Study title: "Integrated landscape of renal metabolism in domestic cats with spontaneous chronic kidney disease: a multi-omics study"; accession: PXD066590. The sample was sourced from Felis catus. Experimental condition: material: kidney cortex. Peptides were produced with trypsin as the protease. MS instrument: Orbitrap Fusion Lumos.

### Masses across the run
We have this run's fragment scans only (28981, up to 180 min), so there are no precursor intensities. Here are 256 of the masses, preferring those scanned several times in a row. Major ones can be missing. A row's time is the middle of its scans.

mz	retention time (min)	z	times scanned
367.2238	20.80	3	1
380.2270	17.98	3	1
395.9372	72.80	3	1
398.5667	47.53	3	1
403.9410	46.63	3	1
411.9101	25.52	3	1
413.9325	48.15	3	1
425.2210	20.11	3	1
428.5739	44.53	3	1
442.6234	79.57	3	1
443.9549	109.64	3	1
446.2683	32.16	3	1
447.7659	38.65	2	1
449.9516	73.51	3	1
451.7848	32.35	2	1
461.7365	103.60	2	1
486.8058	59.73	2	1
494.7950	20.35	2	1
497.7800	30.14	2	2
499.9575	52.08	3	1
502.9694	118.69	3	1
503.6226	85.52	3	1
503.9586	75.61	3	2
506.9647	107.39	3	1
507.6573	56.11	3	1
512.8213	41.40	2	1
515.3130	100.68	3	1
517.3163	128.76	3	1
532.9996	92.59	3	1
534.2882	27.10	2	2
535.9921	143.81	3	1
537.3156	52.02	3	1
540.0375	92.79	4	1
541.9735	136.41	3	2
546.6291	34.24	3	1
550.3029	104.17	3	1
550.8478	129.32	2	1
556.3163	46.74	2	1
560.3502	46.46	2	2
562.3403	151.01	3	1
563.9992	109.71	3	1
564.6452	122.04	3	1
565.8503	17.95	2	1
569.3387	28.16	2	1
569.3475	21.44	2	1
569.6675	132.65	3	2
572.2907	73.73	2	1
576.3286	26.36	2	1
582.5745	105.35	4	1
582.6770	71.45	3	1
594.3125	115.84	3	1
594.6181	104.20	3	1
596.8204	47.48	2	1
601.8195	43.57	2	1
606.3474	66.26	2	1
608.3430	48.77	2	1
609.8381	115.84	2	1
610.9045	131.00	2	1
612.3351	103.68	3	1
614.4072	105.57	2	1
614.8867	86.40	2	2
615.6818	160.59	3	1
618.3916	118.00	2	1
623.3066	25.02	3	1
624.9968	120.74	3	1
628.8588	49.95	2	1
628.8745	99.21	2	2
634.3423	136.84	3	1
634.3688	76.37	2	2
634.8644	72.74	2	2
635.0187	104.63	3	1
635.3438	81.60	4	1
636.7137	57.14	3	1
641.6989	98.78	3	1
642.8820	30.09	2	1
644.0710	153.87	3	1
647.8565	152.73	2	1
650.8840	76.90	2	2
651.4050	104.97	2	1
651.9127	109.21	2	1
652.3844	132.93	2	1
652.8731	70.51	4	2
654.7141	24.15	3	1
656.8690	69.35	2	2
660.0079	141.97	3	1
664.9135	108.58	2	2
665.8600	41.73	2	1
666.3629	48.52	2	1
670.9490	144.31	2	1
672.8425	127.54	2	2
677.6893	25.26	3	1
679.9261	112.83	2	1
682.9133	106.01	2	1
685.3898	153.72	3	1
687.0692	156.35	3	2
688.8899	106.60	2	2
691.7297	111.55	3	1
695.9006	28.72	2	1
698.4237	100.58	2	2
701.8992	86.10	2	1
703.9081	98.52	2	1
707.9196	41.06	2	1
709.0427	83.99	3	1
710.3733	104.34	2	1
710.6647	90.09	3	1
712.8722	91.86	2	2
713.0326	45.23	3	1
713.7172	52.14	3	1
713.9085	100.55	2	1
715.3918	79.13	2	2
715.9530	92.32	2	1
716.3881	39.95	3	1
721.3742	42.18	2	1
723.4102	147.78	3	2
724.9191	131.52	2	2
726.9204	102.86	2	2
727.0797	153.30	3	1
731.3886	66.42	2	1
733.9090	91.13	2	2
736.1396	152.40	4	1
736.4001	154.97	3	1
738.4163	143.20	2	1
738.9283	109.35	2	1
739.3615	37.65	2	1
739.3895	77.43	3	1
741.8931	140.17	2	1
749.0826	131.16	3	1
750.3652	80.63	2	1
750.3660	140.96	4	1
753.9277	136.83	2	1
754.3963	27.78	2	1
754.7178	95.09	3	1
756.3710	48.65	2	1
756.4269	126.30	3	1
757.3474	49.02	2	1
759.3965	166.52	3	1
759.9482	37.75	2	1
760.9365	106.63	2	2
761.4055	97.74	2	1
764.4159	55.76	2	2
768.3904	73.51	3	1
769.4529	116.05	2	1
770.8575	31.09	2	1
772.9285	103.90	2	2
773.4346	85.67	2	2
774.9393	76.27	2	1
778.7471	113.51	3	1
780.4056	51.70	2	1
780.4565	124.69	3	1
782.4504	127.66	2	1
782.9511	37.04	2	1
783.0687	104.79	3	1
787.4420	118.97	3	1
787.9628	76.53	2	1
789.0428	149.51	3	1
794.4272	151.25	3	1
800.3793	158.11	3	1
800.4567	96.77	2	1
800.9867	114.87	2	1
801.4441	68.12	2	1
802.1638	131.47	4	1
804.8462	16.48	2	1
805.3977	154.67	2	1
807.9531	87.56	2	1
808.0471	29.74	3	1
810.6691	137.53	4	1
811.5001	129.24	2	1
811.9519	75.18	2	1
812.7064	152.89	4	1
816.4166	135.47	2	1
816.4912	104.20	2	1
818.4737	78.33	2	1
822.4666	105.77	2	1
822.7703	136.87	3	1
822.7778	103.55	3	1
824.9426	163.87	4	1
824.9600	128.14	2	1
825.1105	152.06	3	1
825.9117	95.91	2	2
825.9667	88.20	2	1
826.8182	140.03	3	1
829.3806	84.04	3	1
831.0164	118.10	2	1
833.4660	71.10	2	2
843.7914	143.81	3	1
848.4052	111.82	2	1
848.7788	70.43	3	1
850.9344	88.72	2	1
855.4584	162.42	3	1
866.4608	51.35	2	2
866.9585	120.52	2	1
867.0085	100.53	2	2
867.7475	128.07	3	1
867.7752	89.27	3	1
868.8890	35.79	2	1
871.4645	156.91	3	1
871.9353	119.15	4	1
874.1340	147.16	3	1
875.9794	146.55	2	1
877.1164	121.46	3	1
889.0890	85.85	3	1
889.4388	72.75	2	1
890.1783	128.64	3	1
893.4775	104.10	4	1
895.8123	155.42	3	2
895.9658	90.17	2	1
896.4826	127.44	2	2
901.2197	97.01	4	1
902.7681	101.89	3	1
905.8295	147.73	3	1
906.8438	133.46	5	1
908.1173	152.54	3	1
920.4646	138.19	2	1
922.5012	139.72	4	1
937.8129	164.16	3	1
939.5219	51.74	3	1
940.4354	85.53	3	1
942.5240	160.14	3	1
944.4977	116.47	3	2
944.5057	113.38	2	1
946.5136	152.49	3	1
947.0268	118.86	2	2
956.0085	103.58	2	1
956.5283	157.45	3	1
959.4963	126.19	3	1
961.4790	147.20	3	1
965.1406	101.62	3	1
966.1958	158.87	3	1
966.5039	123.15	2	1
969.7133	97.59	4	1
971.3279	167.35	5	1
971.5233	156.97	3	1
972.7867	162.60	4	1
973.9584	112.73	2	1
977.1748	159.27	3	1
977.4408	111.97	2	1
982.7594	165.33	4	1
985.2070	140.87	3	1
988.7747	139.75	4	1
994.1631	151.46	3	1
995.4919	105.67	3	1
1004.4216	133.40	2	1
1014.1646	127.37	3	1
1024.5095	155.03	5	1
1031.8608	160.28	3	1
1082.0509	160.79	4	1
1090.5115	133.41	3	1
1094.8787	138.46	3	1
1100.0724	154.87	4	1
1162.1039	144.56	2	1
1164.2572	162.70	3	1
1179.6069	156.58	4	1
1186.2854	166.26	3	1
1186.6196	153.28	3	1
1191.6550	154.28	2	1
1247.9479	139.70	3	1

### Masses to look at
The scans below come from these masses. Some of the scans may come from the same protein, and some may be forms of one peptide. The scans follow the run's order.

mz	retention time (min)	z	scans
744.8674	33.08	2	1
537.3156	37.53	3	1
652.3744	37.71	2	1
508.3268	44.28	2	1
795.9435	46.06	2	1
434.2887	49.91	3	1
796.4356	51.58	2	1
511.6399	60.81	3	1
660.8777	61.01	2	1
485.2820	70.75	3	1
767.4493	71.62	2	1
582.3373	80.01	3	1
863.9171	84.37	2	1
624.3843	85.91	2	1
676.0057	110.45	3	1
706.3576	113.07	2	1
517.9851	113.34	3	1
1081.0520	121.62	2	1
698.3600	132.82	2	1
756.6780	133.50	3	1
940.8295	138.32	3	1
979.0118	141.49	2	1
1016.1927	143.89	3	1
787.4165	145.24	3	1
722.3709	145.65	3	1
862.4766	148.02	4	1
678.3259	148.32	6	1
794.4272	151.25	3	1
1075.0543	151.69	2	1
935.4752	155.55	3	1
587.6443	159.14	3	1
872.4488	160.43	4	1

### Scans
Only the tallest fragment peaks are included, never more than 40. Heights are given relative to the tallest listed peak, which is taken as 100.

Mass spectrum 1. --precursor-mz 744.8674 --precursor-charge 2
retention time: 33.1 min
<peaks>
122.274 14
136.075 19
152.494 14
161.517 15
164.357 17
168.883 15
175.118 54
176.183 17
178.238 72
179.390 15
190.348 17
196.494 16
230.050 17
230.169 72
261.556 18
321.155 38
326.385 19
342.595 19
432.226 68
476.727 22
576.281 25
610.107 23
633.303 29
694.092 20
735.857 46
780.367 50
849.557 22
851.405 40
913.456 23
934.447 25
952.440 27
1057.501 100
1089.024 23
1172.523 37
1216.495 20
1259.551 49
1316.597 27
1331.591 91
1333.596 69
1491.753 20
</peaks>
Fragment matches:
1057.501: y(10)
230.169: intact tag
432.226: b(2)
175.118: y(1)
780.367: b(6)
735.857: precursor-18^2
851.405: b(7)
321.155: y(2)-17
1172.523: y(11)
633.303: b(5)
952.440: b(8)
934.447: b(8)-18
576.281: b(4)
913.456: y(8)
476.727: y(9)-18^2
136.075: imm(Y)
Peptide call: [+229.1629]-SDSGGFATQAYR (99%)
From: Putative monooxygenase p33MONOX (KIAA1191, A0ABI7ZMU5)

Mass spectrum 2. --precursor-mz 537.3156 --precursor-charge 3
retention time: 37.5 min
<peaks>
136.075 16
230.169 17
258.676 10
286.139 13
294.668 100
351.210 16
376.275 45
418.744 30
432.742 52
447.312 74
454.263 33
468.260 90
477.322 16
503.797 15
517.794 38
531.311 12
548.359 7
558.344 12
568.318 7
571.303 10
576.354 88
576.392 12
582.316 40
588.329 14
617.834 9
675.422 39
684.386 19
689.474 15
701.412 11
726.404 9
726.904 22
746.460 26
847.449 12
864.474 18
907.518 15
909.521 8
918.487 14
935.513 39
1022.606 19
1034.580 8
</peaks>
Fragment matches:
294.668: b(3)^2
468.260: b(6)^2
576.354: y(3)
447.312: y(2)
432.742: b(5)^2
376.275: y(1)
582.316: b(8)^2
675.422: y(4)
935.513: b(6)
517.794: b(7)^2
746.460: y(5)
1022.606: y(7)
684.386: b(4)-17
864.474: b(5)
230.169: intact tag
351.210: b(4)^2
136.075: imm(Y)
907.518: a(6)
918.487: b(6)-17
588.329: b(3)
558.344: y(3)-18
847.449: b(5)-17
531.311: precursor-18^3
701.412: b(4)
571.303: b(3)-17
617.834: b(9)^2
1034.580: b(7)
909.521: y(6)
Peptide call: [+229.1629]-RSDLYAVEAK[+229.1629] (99%)
From: Omega-amidase NIT2 (NIT2, A0ABI7X8I0)

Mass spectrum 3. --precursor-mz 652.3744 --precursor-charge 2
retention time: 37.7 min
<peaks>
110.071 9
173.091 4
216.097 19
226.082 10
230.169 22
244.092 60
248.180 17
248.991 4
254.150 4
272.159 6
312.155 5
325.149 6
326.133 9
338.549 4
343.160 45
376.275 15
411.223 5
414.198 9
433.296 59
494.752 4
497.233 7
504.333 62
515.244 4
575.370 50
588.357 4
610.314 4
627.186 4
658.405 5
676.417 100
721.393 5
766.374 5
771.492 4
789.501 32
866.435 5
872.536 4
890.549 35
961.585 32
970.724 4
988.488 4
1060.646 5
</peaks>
Fragment matches:
676.417: y(5)
504.333: y(3)
244.092: b(2)
433.296: y(2)
575.370: y(4)
343.160: b(3)
890.549: y(7)
789.501: y(6)
961.585: y(8)
230.169: intact tag
216.097: a(2)
376.275: y(1)
226.082: b(2)-18
414.198: b(4)
326.133: b(3)-17
497.233: b(5)-18
325.149: b(3)-18
272.159: internal-VAT
1060.646: y(9)
658.405: y(5)-18
872.536: y(7)-18
254.150: internal-VAT-18
173.091: internal-AT
610.314: b(6)-18
771.492: y(6)-18
515.244: b(5)
Peptide call: NEVATLTAAGK[+229.1629] (99%)
From: ATP synthase subunit gamma (ATP5F1C, A0ABI7YGW2)

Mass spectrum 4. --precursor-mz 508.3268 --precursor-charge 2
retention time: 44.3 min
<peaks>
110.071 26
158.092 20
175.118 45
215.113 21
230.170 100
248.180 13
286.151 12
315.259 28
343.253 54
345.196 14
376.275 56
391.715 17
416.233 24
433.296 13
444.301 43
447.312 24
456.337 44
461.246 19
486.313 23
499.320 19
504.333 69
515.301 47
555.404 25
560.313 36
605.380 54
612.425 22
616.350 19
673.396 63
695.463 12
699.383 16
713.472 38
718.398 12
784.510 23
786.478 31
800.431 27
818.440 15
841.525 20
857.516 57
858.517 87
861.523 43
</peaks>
Fragment matches:
230.170: intact tag
673.396: y(7)
343.253: b(1)
175.118: y(1)
456.337: b(2)
713.472: b(5)
560.313: y(6)
315.259: a(1)
555.404: b(3)
784.510: b(6)
612.425: b(4)
215.113: y(2)-17
841.525: b(7)
158.092: y(1)-17
499.320: precursor-18^2
461.246: y(5)
286.151: y(3)-17
695.463: b(5)-18
Peptide call: [+229.1629]-LIVGTAGR (99%)
From: BUB3 mitotic checkpoint protein (BUB3, A0ABI7X8U4)

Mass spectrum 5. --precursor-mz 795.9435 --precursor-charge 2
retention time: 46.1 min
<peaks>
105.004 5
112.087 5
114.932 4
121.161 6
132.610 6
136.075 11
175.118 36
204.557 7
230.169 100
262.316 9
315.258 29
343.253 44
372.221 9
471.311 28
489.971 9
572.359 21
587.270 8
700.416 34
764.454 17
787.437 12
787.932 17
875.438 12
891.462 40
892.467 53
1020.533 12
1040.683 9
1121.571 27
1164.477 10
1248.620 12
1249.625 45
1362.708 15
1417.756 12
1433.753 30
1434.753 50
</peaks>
Fragment matches:
230.169: intact tag
343.253: b(1)
891.462: y(8)
175.118: y(1)
700.416: b(4)
315.258: a(1)
471.311: b(2)
572.359: b(3)
1248.620: y(11)
136.075: imm(Y)
372.221: y(3)-17
112.087: imm(R-17)
Peptide call: [+229.1629]-IQTQPGYANTLR (90%)
From: Solute carrier family 25 member 3 (SLC25A3, A0ABI7Z7D7)

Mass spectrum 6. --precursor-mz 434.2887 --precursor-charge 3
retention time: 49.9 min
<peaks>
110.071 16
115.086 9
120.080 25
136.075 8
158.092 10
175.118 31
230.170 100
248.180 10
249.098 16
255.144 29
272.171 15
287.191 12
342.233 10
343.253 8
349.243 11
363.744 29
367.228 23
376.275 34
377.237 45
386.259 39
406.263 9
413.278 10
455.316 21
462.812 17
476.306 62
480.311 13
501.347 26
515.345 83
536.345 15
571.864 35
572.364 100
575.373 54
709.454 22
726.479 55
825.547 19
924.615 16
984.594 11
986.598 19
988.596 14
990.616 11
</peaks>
Fragment matches:
230.170: intact tag
515.345: b(5)^2
476.306: b(2)
726.479: y(4)
575.373: b(3)
377.237: b(1)
175.118: y(1)
255.144: y(2)-17
363.744: y(4)^2
120.080: imm(F)
709.454: y(4)-17
455.316: internal-PK[+229.1629]
825.547: y(5)
462.812: y(6)^2
924.615: y(6)
272.171: y(2)
349.243: a(1)
413.278: y(5)^2
158.092: y(1)-17
Peptide call: [+229.1629]-FVVPK[+229.1629]PR (99%)
From: Solute carrier family 25 member 3 (SLC25A3, A0ABI7Z7D7)

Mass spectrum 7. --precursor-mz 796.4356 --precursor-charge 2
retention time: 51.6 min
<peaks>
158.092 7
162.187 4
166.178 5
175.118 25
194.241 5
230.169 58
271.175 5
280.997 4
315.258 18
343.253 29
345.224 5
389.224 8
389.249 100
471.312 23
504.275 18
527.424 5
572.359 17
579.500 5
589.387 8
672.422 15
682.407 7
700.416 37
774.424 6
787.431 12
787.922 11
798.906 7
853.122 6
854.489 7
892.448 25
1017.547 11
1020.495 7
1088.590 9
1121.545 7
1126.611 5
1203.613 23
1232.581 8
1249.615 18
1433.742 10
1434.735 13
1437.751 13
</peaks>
Against scan 5, the neutral mass is about 0.98 Da heavier. Shared peaks include that scan's b(1), b(2), b(3), b(4) and y(1). Shifted by that mass: scan 5's y(8) to 892.448, y(11) to 1249.615.
Fragment matches:
389.249: y(3)
230.169: intact tag
700.416: b(4)
343.253: b(1)
892.448: y(8)
175.118: y(1)
471.312: b(2)
1203.613: b(9)
315.258: a(1)
1249.615: y(11)
504.275: y(4)
572.359: b(3)
672.422: a(4)
787.431: precursor-18^2
1017.547: b(7)
787.922: precursor-17^2
1088.590: b(8)
1232.581: y(11)-17
682.407: b(4)-18
1121.545: y(10)
854.489: b(6)
158.092: y(1)-17
271.175: y(2)-17
Peptide call: [+229.1629]-IQTQPGYAN[+0.9840]TLR (99%)
From: Solute carrier family 25 member 3 (SLC25A3, A0ABI7Z7D7)

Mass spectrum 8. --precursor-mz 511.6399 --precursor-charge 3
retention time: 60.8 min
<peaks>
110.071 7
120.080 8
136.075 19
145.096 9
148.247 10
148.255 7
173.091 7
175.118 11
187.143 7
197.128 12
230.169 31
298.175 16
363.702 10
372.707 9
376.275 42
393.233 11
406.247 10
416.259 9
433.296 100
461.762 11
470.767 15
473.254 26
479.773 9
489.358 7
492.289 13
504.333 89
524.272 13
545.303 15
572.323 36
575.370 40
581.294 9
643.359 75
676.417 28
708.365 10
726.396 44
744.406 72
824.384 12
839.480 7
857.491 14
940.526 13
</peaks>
Relative to scan 3, the neutral mass is about 229.16 Da heavier. The peaks in common include that scan's y(1), y(2), y(3), y(4) and y(5). Moved by the same mass: that scan's b(2) to 473.254, b(3) to 572.323, b(4) to 643.359, b(5) to 744.406.
Fragment matches:
433.296: y(2)
504.333: y(3)
643.359: b(4)
744.406: b(5)
726.396: b(5)-18
376.275: y(1)
575.370: y(4)
572.323: b(3)
230.169: intact tag
676.417: y(5)
473.254: b(2)
857.491: b(6)
940.526: b(7)-18
145.096: internal-AT-28
173.091: internal-AT
839.480: b(6)-18
Peptide call: [+229.1629]-NEVATLTAAGK[+229.1629] (99%)
From: ATP synthase subunit gamma (ATP5F1C, A0ABI7YGW2)

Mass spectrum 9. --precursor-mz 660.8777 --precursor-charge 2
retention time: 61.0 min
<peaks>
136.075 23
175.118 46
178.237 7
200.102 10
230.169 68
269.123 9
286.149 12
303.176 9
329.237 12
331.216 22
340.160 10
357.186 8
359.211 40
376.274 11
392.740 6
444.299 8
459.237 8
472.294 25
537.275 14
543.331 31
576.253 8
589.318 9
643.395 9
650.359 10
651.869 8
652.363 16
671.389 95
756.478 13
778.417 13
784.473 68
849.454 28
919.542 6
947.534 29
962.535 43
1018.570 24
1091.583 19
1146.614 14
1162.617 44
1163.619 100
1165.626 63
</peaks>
Fragment matches:
671.389: b(4)
230.169: intact tag
784.473: b(5)
175.118: y(1)
962.535: y(8)
359.211: b(1)
543.331: b(3)
947.534: b(6)
849.454: y(7)
472.294: b(2)
1018.570: b(7)
136.075: imm(Y)
331.216: a(1)
652.363: precursor-17^2
537.275: y(4)
756.478: a(5)
778.417: y(6)
286.149: y(2)-17
650.359: y(5)
200.102: internal-AQ
303.176: y(2)
643.395: a(4)
444.299: a(2)
651.869: precursor-18^2
357.186: y(3)-17
919.542: a(6)
Peptide call: [+229.1629]-ELAQIYAQR (99%)
From: Omega-amidase NIT2 (NIT2, A0ABI7X8I0)

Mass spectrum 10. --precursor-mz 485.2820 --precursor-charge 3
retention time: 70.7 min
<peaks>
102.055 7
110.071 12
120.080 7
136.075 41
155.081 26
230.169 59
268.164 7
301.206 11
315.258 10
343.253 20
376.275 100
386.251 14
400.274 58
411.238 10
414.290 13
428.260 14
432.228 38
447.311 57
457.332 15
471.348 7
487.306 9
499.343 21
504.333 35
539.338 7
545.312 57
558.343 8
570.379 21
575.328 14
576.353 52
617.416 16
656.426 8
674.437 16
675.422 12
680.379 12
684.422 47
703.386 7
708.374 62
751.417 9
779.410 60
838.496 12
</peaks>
Compared with scan 2, this peptide measures about 156.10 Da lighter. Recurring here: scan 2's y(1), y(2), y(3) and y(4). Moved by the same mass: that scan's b(3) to 432.228 (b(2) here), b(4) to 545.312 (b(3) here), b(5) to 708.374 (b(4) here), b(6) to 779.410 (b(5) here).
Fragment matches:
376.275: y(1)
708.374: b(4)
779.410: b(5)
230.169: intact tag
545.312: b(3)
447.311: y(2)
576.353: y(3)
136.075: imm(Y)
432.228: b(2)
675.422: y(4)
680.379: a(4)
751.417: a(5)
558.343: y(3)-18
102.055: imm(E)
Peptide call: [+229.1629]-SDLYAVEAK[+229.1629] (99%)
From: Omega-amidase NIT2 (NIT2, A0ABI7X8I0)

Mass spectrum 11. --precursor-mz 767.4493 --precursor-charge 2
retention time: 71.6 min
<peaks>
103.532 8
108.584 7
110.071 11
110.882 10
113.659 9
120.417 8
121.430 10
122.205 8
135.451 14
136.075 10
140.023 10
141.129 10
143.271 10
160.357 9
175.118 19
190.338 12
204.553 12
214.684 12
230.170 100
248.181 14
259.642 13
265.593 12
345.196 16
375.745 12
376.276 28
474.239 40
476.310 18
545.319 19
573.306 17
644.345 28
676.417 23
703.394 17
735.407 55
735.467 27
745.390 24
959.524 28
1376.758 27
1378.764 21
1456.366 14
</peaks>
Compared with scan 8, the neutral mass is about 0.99 Da heavier. Recurring here: that scan's y(1) and y(5). Shifted by that mass: scan 8's b(2) to 474.239, b(3) to 573.306, b(4) to 644.345, b(5) to 745.390.
Fragment matches:
230.170: intact tag
474.239: b(2)
959.524: b(7)
376.276: y(1)
644.345: b(4)
745.390: b(5)
676.417: y(5)
573.306: b(3)
345.196: b(1)
Peptide call: [+229.1629]-N[+0.9840]EVATLTAAGK[+229.1629] (99%)
From: ATP synthase subunit gamma (ATP5F1C, A0ABI7YGW2)

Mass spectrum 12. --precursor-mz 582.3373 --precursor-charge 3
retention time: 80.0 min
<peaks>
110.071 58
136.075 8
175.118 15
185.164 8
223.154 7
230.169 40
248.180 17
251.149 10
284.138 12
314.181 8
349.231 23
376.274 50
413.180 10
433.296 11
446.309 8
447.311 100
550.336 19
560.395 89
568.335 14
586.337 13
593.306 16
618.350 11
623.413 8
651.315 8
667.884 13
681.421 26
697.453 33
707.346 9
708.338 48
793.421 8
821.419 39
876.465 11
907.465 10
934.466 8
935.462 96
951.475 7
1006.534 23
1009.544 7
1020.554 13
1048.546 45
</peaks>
Fragment matches:
447.311: y(2)
935.462: b(6)
560.395: y(3)
110.071: imm(H)
376.274: y(1)
708.338: b(4)
1048.546: b(7)
230.169: intact tag
821.419: b(5)
697.453: y(4)
349.231: y(4)^2
593.306: b(8)^2
667.884: y(10)-18^2
1020.554: a(7)
251.149: internal-IH
907.465: a(6)
136.075: imm(Y)
651.315: b(3)
793.421: a(5)
223.154: internal-IH-28
Peptide call: [+229.1629]-YEEGINIHLAK[+229.1629] (99%)
From: Suppressor of forked domain-containing protein (CSTF3, A0ABI7XPK1)

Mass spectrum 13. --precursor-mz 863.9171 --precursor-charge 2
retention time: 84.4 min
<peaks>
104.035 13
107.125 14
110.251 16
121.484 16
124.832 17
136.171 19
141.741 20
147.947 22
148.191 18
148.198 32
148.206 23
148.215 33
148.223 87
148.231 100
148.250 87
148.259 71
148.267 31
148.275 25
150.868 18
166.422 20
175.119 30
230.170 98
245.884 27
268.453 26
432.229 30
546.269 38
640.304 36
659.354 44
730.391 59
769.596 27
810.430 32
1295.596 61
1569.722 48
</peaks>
Fragment matches:
230.170: intact tag
1295.596: y(13)
730.391: b(6)
659.354: b(5)
546.269: b(4)
640.304: y(6)
175.119: y(1)
432.229: b(2)
Peptide call: [+229.1629]-SDGGLAPMESFSGSR (90%)
From: 5-oxoprolinase, ATP-hydrolysing (OPLAH, A0ABI7VT47)

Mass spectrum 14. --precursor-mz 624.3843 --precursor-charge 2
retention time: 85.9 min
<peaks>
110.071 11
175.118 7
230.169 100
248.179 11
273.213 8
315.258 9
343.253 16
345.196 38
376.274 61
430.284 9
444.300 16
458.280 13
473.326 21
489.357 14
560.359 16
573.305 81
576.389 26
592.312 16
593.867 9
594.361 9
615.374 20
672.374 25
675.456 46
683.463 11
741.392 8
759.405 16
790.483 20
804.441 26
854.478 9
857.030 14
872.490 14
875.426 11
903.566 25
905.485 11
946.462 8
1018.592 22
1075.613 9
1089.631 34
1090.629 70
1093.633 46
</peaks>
Fragment matches:
230.169: intact tag
573.305: b(3)
376.274: y(1)
675.456: y(4)
345.196: b(1)
576.389: y(3)
672.374: b(4)
903.566: y(6)
790.483: y(5)
615.374: precursor-18^2
759.405: b(5)
489.357: y(2)
872.490: b(6)
458.280: b(2)
430.284: a(2)
854.478: b(6)-18
741.392: b(5)-18
Peptide call: [+229.1629]-DLDVSIK[+229.1629] (99%)
From: AP-1 complex subunit gamma (AP1G1, A0ABI7WC05)

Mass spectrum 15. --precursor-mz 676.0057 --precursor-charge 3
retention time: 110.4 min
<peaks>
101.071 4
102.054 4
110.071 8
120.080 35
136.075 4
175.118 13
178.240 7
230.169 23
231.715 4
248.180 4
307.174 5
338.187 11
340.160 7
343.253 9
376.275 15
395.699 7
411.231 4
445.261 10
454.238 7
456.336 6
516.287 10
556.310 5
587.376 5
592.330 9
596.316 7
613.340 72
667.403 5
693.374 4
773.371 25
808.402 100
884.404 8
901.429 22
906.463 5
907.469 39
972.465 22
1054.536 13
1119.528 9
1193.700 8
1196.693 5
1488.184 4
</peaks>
Fragment matches:
808.402: b(6)
613.340: y(6)
907.469: b(7)
120.080: imm(F)
773.371: y(7)
230.169: intact tag
972.465: y(9)
901.429: y(8)
1054.536: b(8)
175.118: y(1)
516.287: y(5)
445.261: b(3)
592.330: b(4)
1119.528: y(10)
884.404: y(8)-17
340.160: internal-PGGQ
596.316: y(6)-17
307.174: y(6)^2
101.071: imm(Q)
693.374: b(5)
Peptide call: [+229.1629]-GGTFTDVFAQC[+57.0215]PGGQVR (99%)
From: 5-oxoprolinase, ATP-hydrolysing (OPLAH, A0ABI7VT47)

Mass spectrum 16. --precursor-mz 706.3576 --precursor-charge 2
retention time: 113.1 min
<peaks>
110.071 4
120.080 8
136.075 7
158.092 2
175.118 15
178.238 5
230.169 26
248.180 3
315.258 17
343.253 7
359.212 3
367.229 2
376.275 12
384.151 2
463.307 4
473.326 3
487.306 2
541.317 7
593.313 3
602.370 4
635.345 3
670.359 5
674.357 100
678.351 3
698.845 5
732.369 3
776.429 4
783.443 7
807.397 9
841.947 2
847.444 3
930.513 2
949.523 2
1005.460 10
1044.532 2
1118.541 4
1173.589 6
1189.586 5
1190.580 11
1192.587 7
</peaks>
Fragment matches:
674.357: precursor-64^2
230.169: intact tag
315.258: a(1)
175.118: y(1)
1005.460: y(8)-64
807.397: y(6)
120.080: imm(F)
343.253: b(1)
541.317: b(3)-64
783.443: b(5)-64
1173.589: b(8)-64
670.359: b(4)-64
678.351: y(5)
847.444: b(5)
930.513: b(6)-64
158.092: y(1)-17
Peptide call: [+229.1629]-IM[+15.9949]DELFQDR (99%)
From: Clusterin (CLU, A0ABI7ZKA1)

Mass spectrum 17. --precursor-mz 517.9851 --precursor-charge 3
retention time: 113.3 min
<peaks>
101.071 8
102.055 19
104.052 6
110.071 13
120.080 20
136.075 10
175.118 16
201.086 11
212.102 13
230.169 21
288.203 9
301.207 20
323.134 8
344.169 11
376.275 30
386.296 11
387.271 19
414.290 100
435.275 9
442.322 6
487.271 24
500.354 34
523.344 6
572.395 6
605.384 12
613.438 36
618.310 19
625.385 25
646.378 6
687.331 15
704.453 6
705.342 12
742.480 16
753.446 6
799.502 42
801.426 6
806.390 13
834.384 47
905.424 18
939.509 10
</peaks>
Fragment matches:
414.290: b(2)
799.502: y(7)
613.438: y(5)
500.354: y(4)
625.385: b(4)
230.169: intact tag
301.207: b(1)
387.271: y(3)
102.055: imm(E)
742.480: y(6)
175.118: y(1)
212.102: internal-PN
386.296: a(2)
939.509: b(7)
288.203: y(2)
101.071: imm(Q)
753.446: b(5)
Peptide call: [+229.1629]-AIPNQGEILVIR (99%)
From: dynamin GTPase (DNM2, A0ABI8ALH0)

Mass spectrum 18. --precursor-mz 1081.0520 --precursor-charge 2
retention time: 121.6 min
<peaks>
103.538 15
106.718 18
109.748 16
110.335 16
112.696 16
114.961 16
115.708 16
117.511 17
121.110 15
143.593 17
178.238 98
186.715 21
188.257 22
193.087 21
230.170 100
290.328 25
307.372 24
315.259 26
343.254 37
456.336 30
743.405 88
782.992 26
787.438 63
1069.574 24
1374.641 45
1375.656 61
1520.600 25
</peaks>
Fragment matches:
230.170: intact tag
743.405: y(7)
787.438: b(5)
343.254: b(1)
456.336: b(2)
315.259: a(1)
1069.574: b(8)
Peptide call: [+229.1629]-LLSEDPANYADAPTEGIR (90%)
From: 5-oxoprolinase, ATP-hydrolysing (OPLAH, A0ABI7VT47)

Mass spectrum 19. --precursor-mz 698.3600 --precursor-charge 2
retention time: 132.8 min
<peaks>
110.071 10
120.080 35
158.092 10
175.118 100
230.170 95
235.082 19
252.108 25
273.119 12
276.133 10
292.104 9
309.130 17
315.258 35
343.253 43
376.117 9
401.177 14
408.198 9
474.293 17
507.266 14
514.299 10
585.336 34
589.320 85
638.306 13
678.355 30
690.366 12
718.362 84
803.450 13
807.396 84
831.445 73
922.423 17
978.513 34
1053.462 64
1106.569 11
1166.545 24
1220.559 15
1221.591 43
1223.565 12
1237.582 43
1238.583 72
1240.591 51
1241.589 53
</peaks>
Against scan 16, this peptide measures about 16.00 Da lighter. Shared peaks include scan 16's b(1), y(1), y(5) and y(6). Shifted by that mass: scan 16's b(5) to 831.445.
Fragment matches:
175.118: y(1)
230.170: intact tag
589.320: b(3)
718.362: b(4)
807.396: y(6)
831.445: b(5)
1053.462: y(8)
343.253: b(1)
1221.591: b(8)
315.258: a(1)
120.080: imm(F)
978.513: b(6)
678.355: y(5)
474.293: b(2)
922.423: y(7)
401.177: y(3)-17
803.450: a(5)
273.119: y(2)-17
690.366: a(4)
1106.569: b(7)
158.092: y(1)-17
276.133: internal-FQ
376.117: internal-MDE
Peptide call: [+229.1629]-IMDELFQDR (99%)
From: Clusterin (CLU, A0ABI7ZKA1)

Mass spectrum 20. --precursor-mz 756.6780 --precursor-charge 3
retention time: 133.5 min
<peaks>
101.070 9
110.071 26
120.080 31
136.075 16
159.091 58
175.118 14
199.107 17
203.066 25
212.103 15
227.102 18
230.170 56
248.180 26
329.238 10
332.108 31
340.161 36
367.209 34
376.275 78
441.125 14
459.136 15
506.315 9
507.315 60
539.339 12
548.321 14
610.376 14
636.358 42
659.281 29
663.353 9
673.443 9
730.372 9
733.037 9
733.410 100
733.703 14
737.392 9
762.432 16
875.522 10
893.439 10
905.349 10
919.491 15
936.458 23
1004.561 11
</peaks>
Fragment matches:
733.410: y(4)
376.275: y(1)
507.315: y(2)
159.091: imm(W)
230.170: intact tag
636.358: y(3)
340.161: internal-PNQ
367.209: y(4)^2
332.108: b(3)
203.066: b(2)
227.102: internal-PE
199.107: internal-PE-28
919.491: y(5)
212.103: internal-PN
101.070: imm(Q)
Peptide call: SDELPNQMSMTDWPEMK[+229.1629] (90%)
From: Alpha-methylacyl-CoA racemase (SLC45A2, A0ABI7Y157)

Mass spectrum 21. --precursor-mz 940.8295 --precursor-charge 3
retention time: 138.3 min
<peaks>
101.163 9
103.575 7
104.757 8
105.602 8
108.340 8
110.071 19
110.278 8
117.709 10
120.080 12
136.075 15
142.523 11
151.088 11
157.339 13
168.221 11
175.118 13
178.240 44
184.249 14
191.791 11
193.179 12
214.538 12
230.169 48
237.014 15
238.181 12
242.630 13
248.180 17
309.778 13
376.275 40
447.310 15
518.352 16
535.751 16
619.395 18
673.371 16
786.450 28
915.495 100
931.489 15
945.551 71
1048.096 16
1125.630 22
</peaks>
Fragment matches:
915.495: b(6)
945.551: y(8)
230.169: intact tag
376.275: y(1)
786.450: b(5)
1125.630: b(8)
619.395: y(4)
518.352: y(3)
673.371: b(4)
447.310: y(2)
120.080: imm(F)
Peptide call: [+229.1629]-DSLQLEPLEAEGESFPGATTAAK[+229.1629] via the M+1 peak (90%)
From: Beta/gamma crystallin 'Greek key' domain-containing protein (CRYBG1, A0ABI7VYK2)

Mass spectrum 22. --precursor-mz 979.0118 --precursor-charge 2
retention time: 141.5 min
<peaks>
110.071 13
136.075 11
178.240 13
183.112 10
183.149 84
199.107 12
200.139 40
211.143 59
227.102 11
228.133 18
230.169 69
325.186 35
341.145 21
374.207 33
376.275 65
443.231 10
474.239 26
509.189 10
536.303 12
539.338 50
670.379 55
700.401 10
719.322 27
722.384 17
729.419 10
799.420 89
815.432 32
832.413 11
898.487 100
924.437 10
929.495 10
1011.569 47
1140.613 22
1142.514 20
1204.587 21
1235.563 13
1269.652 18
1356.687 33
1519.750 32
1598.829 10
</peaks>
Fragment matches: none
Peptide call: no reliable match

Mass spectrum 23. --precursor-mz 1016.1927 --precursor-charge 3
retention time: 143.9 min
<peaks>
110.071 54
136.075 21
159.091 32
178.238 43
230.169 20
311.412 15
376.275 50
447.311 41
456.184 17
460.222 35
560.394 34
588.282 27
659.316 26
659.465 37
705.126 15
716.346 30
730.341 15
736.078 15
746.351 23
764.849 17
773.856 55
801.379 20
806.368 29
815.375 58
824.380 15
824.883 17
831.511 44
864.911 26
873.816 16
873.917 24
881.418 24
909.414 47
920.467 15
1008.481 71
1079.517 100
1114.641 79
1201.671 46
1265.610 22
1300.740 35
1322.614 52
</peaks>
Fragment matches:
1079.517: b(8)
1114.641: y(8)
1008.481: b(7)
815.375: b(13)-18^2
773.856: b(12)^2
110.071: imm(H)
1322.614: b(10)
376.275: y(1)
909.414: b(6)
1201.671: y(9)
831.511: y(6)
447.311: y(2)
659.465: y(4)
1300.740: y(10)
460.222: b(2)
560.394: y(3)
159.091: imm(W)
588.282: b(3)
864.911: b(14)-18^2
659.316: b(4)
873.917: b(14)^2
881.418: a(6)
746.351: b(5)
1265.610: b(9)
136.075: imm(Y)
230.169: intact tag
764.849: b(12)-18^2
456.184: internal-PWGD
824.883: b(13)^2 iso1
730.341: b(11)^2
824.380: b(13)^2
Peptide call: [+229.1629]-DDQASYVAWGHSTVVSPWGDVLAK[+229.1629] (99%)
From: Omega-amidase NIT2 (NIT2, A0ABI7X8I0)

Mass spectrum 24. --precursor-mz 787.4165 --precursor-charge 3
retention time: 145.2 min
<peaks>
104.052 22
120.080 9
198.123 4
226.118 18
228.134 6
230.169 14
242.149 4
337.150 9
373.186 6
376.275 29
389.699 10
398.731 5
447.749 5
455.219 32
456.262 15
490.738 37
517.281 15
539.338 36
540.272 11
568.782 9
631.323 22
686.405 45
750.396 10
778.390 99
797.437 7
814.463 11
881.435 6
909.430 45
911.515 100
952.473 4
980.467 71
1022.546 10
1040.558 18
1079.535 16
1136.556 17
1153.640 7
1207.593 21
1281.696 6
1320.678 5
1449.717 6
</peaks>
Fragment matches:
911.515: y(5)
778.390: b(6)
980.467: b(8)
686.405: y(3)
909.430: b(7)
539.338: y(2)
376.275: y(1)
631.323: b(5)
104.052: imm(M)
1207.593: b(11)
1040.558: y(6)
226.118: internal-PQ
1136.556: b(10)
1079.535: b(9)
517.281: b(3)
456.262: y(5)^2
230.169: intact tag
814.463: y(4)
1022.546: y(6)-18
750.396: a(6)
120.080: imm(F)
797.437: y(4)-17
1153.640: y(7)
1281.696: y(9)
228.134: internal-AVG
373.186: internal-PQF
1449.717: b(13)
881.435: a(7)
447.749: y(5)-17^2
1320.678: b(12)
952.473: a(8)
198.123: internal-PQ-28
242.149: internal-GAI
Peptide call: [+229.1629]-TADGGFMAVGAIEPQFYK[+229.1629] (99%)
From: Alpha-methylacyl-CoA racemase (SLC45A2, A0ABI7Y157)

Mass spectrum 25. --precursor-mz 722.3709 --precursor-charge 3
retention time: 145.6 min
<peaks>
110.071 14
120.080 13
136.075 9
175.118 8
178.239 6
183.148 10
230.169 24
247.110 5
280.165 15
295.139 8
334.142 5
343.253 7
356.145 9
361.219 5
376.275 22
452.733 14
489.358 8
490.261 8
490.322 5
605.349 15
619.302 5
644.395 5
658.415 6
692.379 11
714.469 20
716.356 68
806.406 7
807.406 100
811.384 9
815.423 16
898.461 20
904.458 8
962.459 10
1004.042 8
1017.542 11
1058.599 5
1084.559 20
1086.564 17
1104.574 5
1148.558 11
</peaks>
Fragment matches:
807.406: b(5)
716.356: y(6)
230.169: intact tag
898.461: y(8)-64
1084.559: y(10)-64
1086.564: b(8)-18
815.423: y(7)
605.349: b(3)
120.080: imm(F)
1017.542: b(7)
692.379: b(4)
1148.558: y(10)
962.459: y(8)
356.145: internal-PEE
175.118: y(1)
904.458: b(6)
490.261: y(4)
343.253: b(1)
334.142: internal-SVM[+15.9949]
247.110: internal-VM[+15.9949]
361.219: y(3)
619.302: y(5)
490.322: b(2)
1104.574: b(8)
Peptide call: [+229.1629]-LFDSDPISVM[+15.9949]VPEEVSR (99%)
From: Clusterin (CLU, A0ABI7ZKA1)

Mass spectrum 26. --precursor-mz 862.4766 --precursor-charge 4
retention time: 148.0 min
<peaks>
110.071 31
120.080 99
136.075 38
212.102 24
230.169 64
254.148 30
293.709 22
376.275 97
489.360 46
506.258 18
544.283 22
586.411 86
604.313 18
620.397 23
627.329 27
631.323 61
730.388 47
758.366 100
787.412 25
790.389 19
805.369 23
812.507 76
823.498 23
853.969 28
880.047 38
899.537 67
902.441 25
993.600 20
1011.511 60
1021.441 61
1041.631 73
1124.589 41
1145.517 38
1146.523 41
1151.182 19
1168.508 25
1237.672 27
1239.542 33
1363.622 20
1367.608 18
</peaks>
Fragment matches: none
Peptide call: unknown

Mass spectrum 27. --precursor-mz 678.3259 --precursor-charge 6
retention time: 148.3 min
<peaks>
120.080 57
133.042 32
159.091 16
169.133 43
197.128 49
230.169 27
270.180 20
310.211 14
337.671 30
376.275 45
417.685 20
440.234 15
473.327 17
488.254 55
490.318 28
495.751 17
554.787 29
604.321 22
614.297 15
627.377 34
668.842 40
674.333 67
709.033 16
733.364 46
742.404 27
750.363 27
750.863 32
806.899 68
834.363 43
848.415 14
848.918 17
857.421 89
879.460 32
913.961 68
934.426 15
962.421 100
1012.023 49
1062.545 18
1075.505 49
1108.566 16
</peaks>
Fragment matches:
962.421: b(5)
857.421: y(12)^2
913.961: y(13)^2
806.899: y(11)^2
674.333: b(3)
120.080: imm(F)
488.254: b(2)
197.128: internal-PV
1075.505: b(6)
1012.023: y(15)^2
733.364: y(10)^2
376.275: y(1)
834.363: b(4)
169.133: internal-PV-28
668.842: y(9)^2
627.377: y(3)
133.042: imm(C(cam))
879.460: y(5)
554.787: y(7)^2
490.318: y(2)
742.404: y(4)
230.169: intact tag
604.321: y(8)^2
1062.545: y(16)^2
848.918: y(12)-18^2 iso1
495.751: y(6)-17^2
1108.566: y(7)
159.091: imm(W)
440.234: y(5)^2
934.426: a(5)
310.211: internal-PVL
848.415: y(12)-18^2
Peptide call: [+229.1629]-EEWC[+57.0215]QIFDGTDAC[+57.0215]VTPVLTFEEVTQHDHNK[+229.1629] via the M+1 peak (99%)
From: Alpha-methylacyl-CoA racemase (SLC45A2, A0ABI7Y157)

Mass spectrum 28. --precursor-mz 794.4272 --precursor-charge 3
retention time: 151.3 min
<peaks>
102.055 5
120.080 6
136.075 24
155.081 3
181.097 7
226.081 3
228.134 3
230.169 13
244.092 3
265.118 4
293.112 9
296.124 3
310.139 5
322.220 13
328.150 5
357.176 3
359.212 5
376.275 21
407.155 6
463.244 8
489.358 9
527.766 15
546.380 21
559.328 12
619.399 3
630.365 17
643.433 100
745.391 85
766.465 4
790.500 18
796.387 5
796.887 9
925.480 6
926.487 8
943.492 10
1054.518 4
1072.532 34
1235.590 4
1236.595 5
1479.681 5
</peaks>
Fragment matches:
643.433: y(4)
745.391: b(5)
1072.532: b(8)
136.075: imm(Y)
376.275: y(1)
546.380: y(3)
790.500: y(5)
630.365: b(4)
230.169: intact tag
322.220: y(4)^2
559.328: b(3)
943.492: b(7)
489.358: y(2)
293.112: internal-EY
926.487: b(7)-18 iso1
925.480: b(7)-18
120.080: imm(F)
407.155: internal-YEN
310.139: internal-PTE-18
102.055: imm(E)
1236.595: b(9) iso1
328.150: internal-PTE
359.212: b(1)
1235.590: b(9)
1054.518: b(8)-18
265.118: internal-EY-28
244.092: internal-EN
226.081: internal-EN-18
228.134: internal-NL
155.081: internal-PG
357.176: internal-ENL
Peptide call: [+229.1629]-ESLADPTEYENLFPGLK[+229.1629] (99%)
From: Coatomer subunit beta' (COPB2, A0ABI7XSD1)

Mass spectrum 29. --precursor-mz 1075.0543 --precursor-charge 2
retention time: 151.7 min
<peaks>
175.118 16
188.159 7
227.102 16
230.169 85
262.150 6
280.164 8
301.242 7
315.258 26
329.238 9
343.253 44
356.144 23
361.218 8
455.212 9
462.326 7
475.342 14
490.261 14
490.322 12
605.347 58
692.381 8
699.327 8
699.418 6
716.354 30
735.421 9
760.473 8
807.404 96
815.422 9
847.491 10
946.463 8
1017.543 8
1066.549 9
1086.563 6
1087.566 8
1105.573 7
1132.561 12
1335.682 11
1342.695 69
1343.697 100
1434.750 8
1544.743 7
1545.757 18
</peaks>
Against scan 25, the neutral mass is about 16.00 Da lighter. Recurring here: scan 25's b(4), b(5), b(7), y(1), y(3), y(4), y(6) and y(7). Shifted by that mass: that scan's y(8) to 946.463, y(10) to 1132.561.
Fragment matches:
1343.697: y(12) iso1
807.404: b(5)
230.169: intact tag
1342.695: y(12)
605.347: b(3)
343.253: b(1)
716.354: y(6)
315.258: a(1)
356.144: internal-PEE
175.118: y(1)
227.102: internal-PE
490.261: y(4)
490.322: b(2)
1132.561: y(10)
815.422: y(7)
455.212: internal-VPEE
361.218: y(3)
946.463: y(8)
1087.566: b(8)-18 iso1
1017.543: b(7)
692.381: b(4)
699.327: y(6)-17
462.326: a(2)
1544.743: y(14)
1086.563: b(8)-18
262.150: y(2)
Peptide call: [+229.1629]-LFDSDPISVMVPEEVSR (99%)
From: Clusterin (CLU, A0ABI7ZKA1)

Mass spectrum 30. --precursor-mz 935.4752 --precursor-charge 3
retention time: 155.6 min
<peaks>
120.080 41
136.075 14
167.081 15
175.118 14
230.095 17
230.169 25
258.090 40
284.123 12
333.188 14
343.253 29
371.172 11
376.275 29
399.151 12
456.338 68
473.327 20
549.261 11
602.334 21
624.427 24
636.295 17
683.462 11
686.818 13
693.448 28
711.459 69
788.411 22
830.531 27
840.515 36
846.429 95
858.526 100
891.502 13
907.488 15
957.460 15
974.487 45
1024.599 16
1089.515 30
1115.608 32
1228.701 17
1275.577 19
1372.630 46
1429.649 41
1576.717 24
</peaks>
Fragment matches:
858.526: b(6)
846.429: y(8)
711.459: b(5)
456.338: b(2)
1372.630: y(13)
974.487: y(9)
120.080: imm(F)
1429.649: y(14)
258.090: internal-PC[+57.0215]
840.515: b(6)-18
1115.608: b(8)
1089.515: y(10)
343.253: b(1)
693.448: b(5)-18
830.531: a(6)
230.169: intact tag
624.427: b(4)
1576.717: y(15)
1275.577: y(12)
230.095: internal-PC[+57.0215]-28
636.295: y(6)
1228.701: b(9)
957.460: y(9)-17
333.188: y(3)
175.118: y(1)
686.818: y(13)^2
284.123: internal-PGE
399.151: internal-PGED
371.172: internal-PC[+57.0215]I
683.462: a(5)
549.261: y(5)
Peptide call: [+229.1629]-LLPASFPC[+57.0215]IFGPGEDQPLSSEASR (99%)
From: 5-oxoprolinase, ATP-hydrolysing (OPLAH, A0ABI7VT47)

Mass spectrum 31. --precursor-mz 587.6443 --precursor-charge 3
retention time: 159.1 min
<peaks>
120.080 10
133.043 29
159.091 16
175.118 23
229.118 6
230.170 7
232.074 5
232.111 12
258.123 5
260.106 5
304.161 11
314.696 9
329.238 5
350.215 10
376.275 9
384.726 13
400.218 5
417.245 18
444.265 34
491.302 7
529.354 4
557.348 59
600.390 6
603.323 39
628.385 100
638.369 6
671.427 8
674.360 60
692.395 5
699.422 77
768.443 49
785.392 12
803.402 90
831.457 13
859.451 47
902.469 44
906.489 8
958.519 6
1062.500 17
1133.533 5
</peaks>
Fragment matches:
628.385: b(4)
803.402: y(6)
699.422: b(5)
674.360: y(5)
557.348: b(3)
859.451: b(6)
902.469: y(7)
603.323: y(4)
444.265: b(2)
133.043: imm(C(cam))
175.118: y(1)
417.245: y(3)
1062.500: y(8)
159.091: imm(W)
831.457: a(6)
232.111: internal-C[+57.0215]V-28
785.392: y(6)-18
304.161: y(2)
671.427: a(5)
230.170: intact tag
600.390: a(4)
229.118: internal-DL
958.519: b(7)
400.218: y(3)-17
1133.533: y(9)
258.123: internal-AW
329.238: b(1)
232.074: internal-AC[+57.0215]
260.106: internal-C[+57.0215]V
529.354: a(3)
Peptide call: [+229.1629]-VDLAAC[+57.0215]VEAWLER (99%)
From: Nicotinate phosphoribosyltransferase (NAPRT, A0ABI7VUL0)

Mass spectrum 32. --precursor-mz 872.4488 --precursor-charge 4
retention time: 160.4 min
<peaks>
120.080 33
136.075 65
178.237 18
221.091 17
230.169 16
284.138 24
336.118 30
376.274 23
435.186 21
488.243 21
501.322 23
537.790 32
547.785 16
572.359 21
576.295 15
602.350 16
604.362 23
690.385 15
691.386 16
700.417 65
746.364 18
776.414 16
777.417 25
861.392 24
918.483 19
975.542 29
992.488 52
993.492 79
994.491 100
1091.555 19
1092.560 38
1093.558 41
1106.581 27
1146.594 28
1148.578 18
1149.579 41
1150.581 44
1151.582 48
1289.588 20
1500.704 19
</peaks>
Fragment matches:
700.417: b(5)
120.080: imm(F)
975.542: b(7)
1106.581: b(8)
861.392: y(7)
501.322: b(3)
572.359: b(4)
1289.588: y(11)
746.364: y(6)
230.169: intact tag
Peptide call: [+229.1629]-TVAAQFQMPWLESVPIAVSNNIDEEELAR (90%)
From: Nicotinate phosphoribosyltransferase (NAPRT, A0ABI7VUL0)

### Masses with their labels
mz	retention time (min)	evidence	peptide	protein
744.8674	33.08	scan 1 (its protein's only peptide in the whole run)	[+229.1629]-SDSGGFATQAYR	Putative monooxygenase p33MONOX (A0ABI7ZMU5) (rests on one peptide)
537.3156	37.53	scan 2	[+229.1629]-RSDLYAVEAK[+229.1629]	NIT2
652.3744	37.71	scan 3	NEVATLTAAGK[+229.1629]	ATP5F1C
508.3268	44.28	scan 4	[+229.1629]-LIVGTAGR	BUB3
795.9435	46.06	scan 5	[+229.1629]-IQTQPGYANTLR	SLC25A3
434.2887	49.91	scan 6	[+229.1629]-FVVPK[+229.1629]PR	SLC25A3
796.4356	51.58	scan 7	[+229.1629]-IQTQPGYAN[+0.9840]TLR	SLC25A3
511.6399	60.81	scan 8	[+229.1629]-NEVATLTAAGK[+229.1629]	ATP5F1C
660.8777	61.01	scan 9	[+229.1629]-ELAQIYAQR	NIT2
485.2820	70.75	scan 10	[+229.1629]-SDLYAVEAK[+229.1629]	NIT2
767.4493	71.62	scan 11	[+229.1629]-N[+0.9840]EVATLTAAGK[+229.1629]	ATP5F1C
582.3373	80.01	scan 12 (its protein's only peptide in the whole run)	[+229.1629]-YEEGINIHLAK[+229.1629]	CSTF3 (rests on one peptide)
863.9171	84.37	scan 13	[+229.1629]-SDGGLAPMESFSGSR	OPLAH
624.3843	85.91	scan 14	[+229.1629]-DLDVSIK[+229.1629]	AP1G1
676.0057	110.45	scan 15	[+229.1629]-GGTFTDVFAQC[+57.0215]PGGQVR	OPLAH
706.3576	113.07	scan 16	[+229.1629]-IM[+15.9949]DELFQDR	CLU
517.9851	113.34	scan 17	[+229.1629]-AIPNQGEILVIR	DNM2
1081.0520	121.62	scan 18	[+229.1629]-LLSEDPANYADAPTEGIR	OPLAH
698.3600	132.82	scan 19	[+229.1629]-IMDELFQDR	CLU
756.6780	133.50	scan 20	SDELPNQMSMTDWPEMK[+229.1629]	SLC45A2
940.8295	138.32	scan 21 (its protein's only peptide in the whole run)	[+229.1629]-DSLQLEPLEAEGESFPGATTAAK[+229.1629] via the M+1 peak	CRYBG1 (rests on one peptide)
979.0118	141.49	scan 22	unlabelled	-
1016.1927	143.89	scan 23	[+229.1629]-DDQASYVAWGHSTVVSPWGDVLAK[+229.1629]	NIT2
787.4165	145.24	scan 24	[+229.1629]-TADGGFMAVGAIEPQFYK[+229.1629]	SLC45A2
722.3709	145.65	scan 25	[+229.1629]-LFDSDPISVM[+15.9949]VPEEVSR	CLU
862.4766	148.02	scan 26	unlabelled	-
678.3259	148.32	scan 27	[+229.1629]-EEWC[+57.0215]QIFDGTDAC[+57.0215]VTPVLTFEEVTQHDHNK[+229.1629] via the M+1 peak	SLC45A2
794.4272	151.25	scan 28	[+229.1629]-ESLADPTEYENLFPGLK[+229.1629]	COPB2
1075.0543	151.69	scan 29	[+229.1629]-LFDSDPISVMVPEEVSR	CLU
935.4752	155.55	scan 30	[+229.1629]-LLPASFPC[+57.0215]IFGPGEDQPLSSEASR	OPLAH
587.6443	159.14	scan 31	[+229.1629]-VDLAAC[+57.0215]VEAWLER	NAPRT
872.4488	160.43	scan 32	[+229.1629]-TVAAQFQMPWLESVPIAVSNNIDEEELAR	NAPRT

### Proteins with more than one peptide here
- Scans 2, 9, 10 and 23: 4 peptides of Omega-amidase NIT2 (NIT2, A0ABI7X8I0). These scans cover residues 158-166, 209-232 and 263-272 of its 274 residues.
- Scans 5, 6 and 7: 2 peptides of Solute carrier family 25 member 3 (SLC25A3, A0ABI7Z7D7). These scans cover residues 190-201 and 248-254 of its 362 residues.
- Scans 13, 15, 18 and 30: 4 peptides of 5-oxoprolinase, ATP-hydrolysing (OPLAH, A0ABI7VT47). These scans cover residues 134-150, 154-171, 389-403 and 520-543 of its 1433 residues.
- Scans 16, 19, 25 and 29: 2 peptides of Clusterin (CLU, A0ABI7ZKA1). These scans cover residues 196-204 and 418-434 of its 458 residues.
- Scans 20, 24 and 27: 3 peptides of Alpha-methylacyl-CoA racemase (SLC45A2, A0ABI7Y157). These scans cover residues 225-242, 252-268 and 281-310 of its 362 residues.
- Scans 31 and 32: 2 peptides of Nicotinate phosphoribosyltransferase (NAPRT, A0ABI7VUL0). These scans cover residues 240-252 and 337-365 of its 538 residues.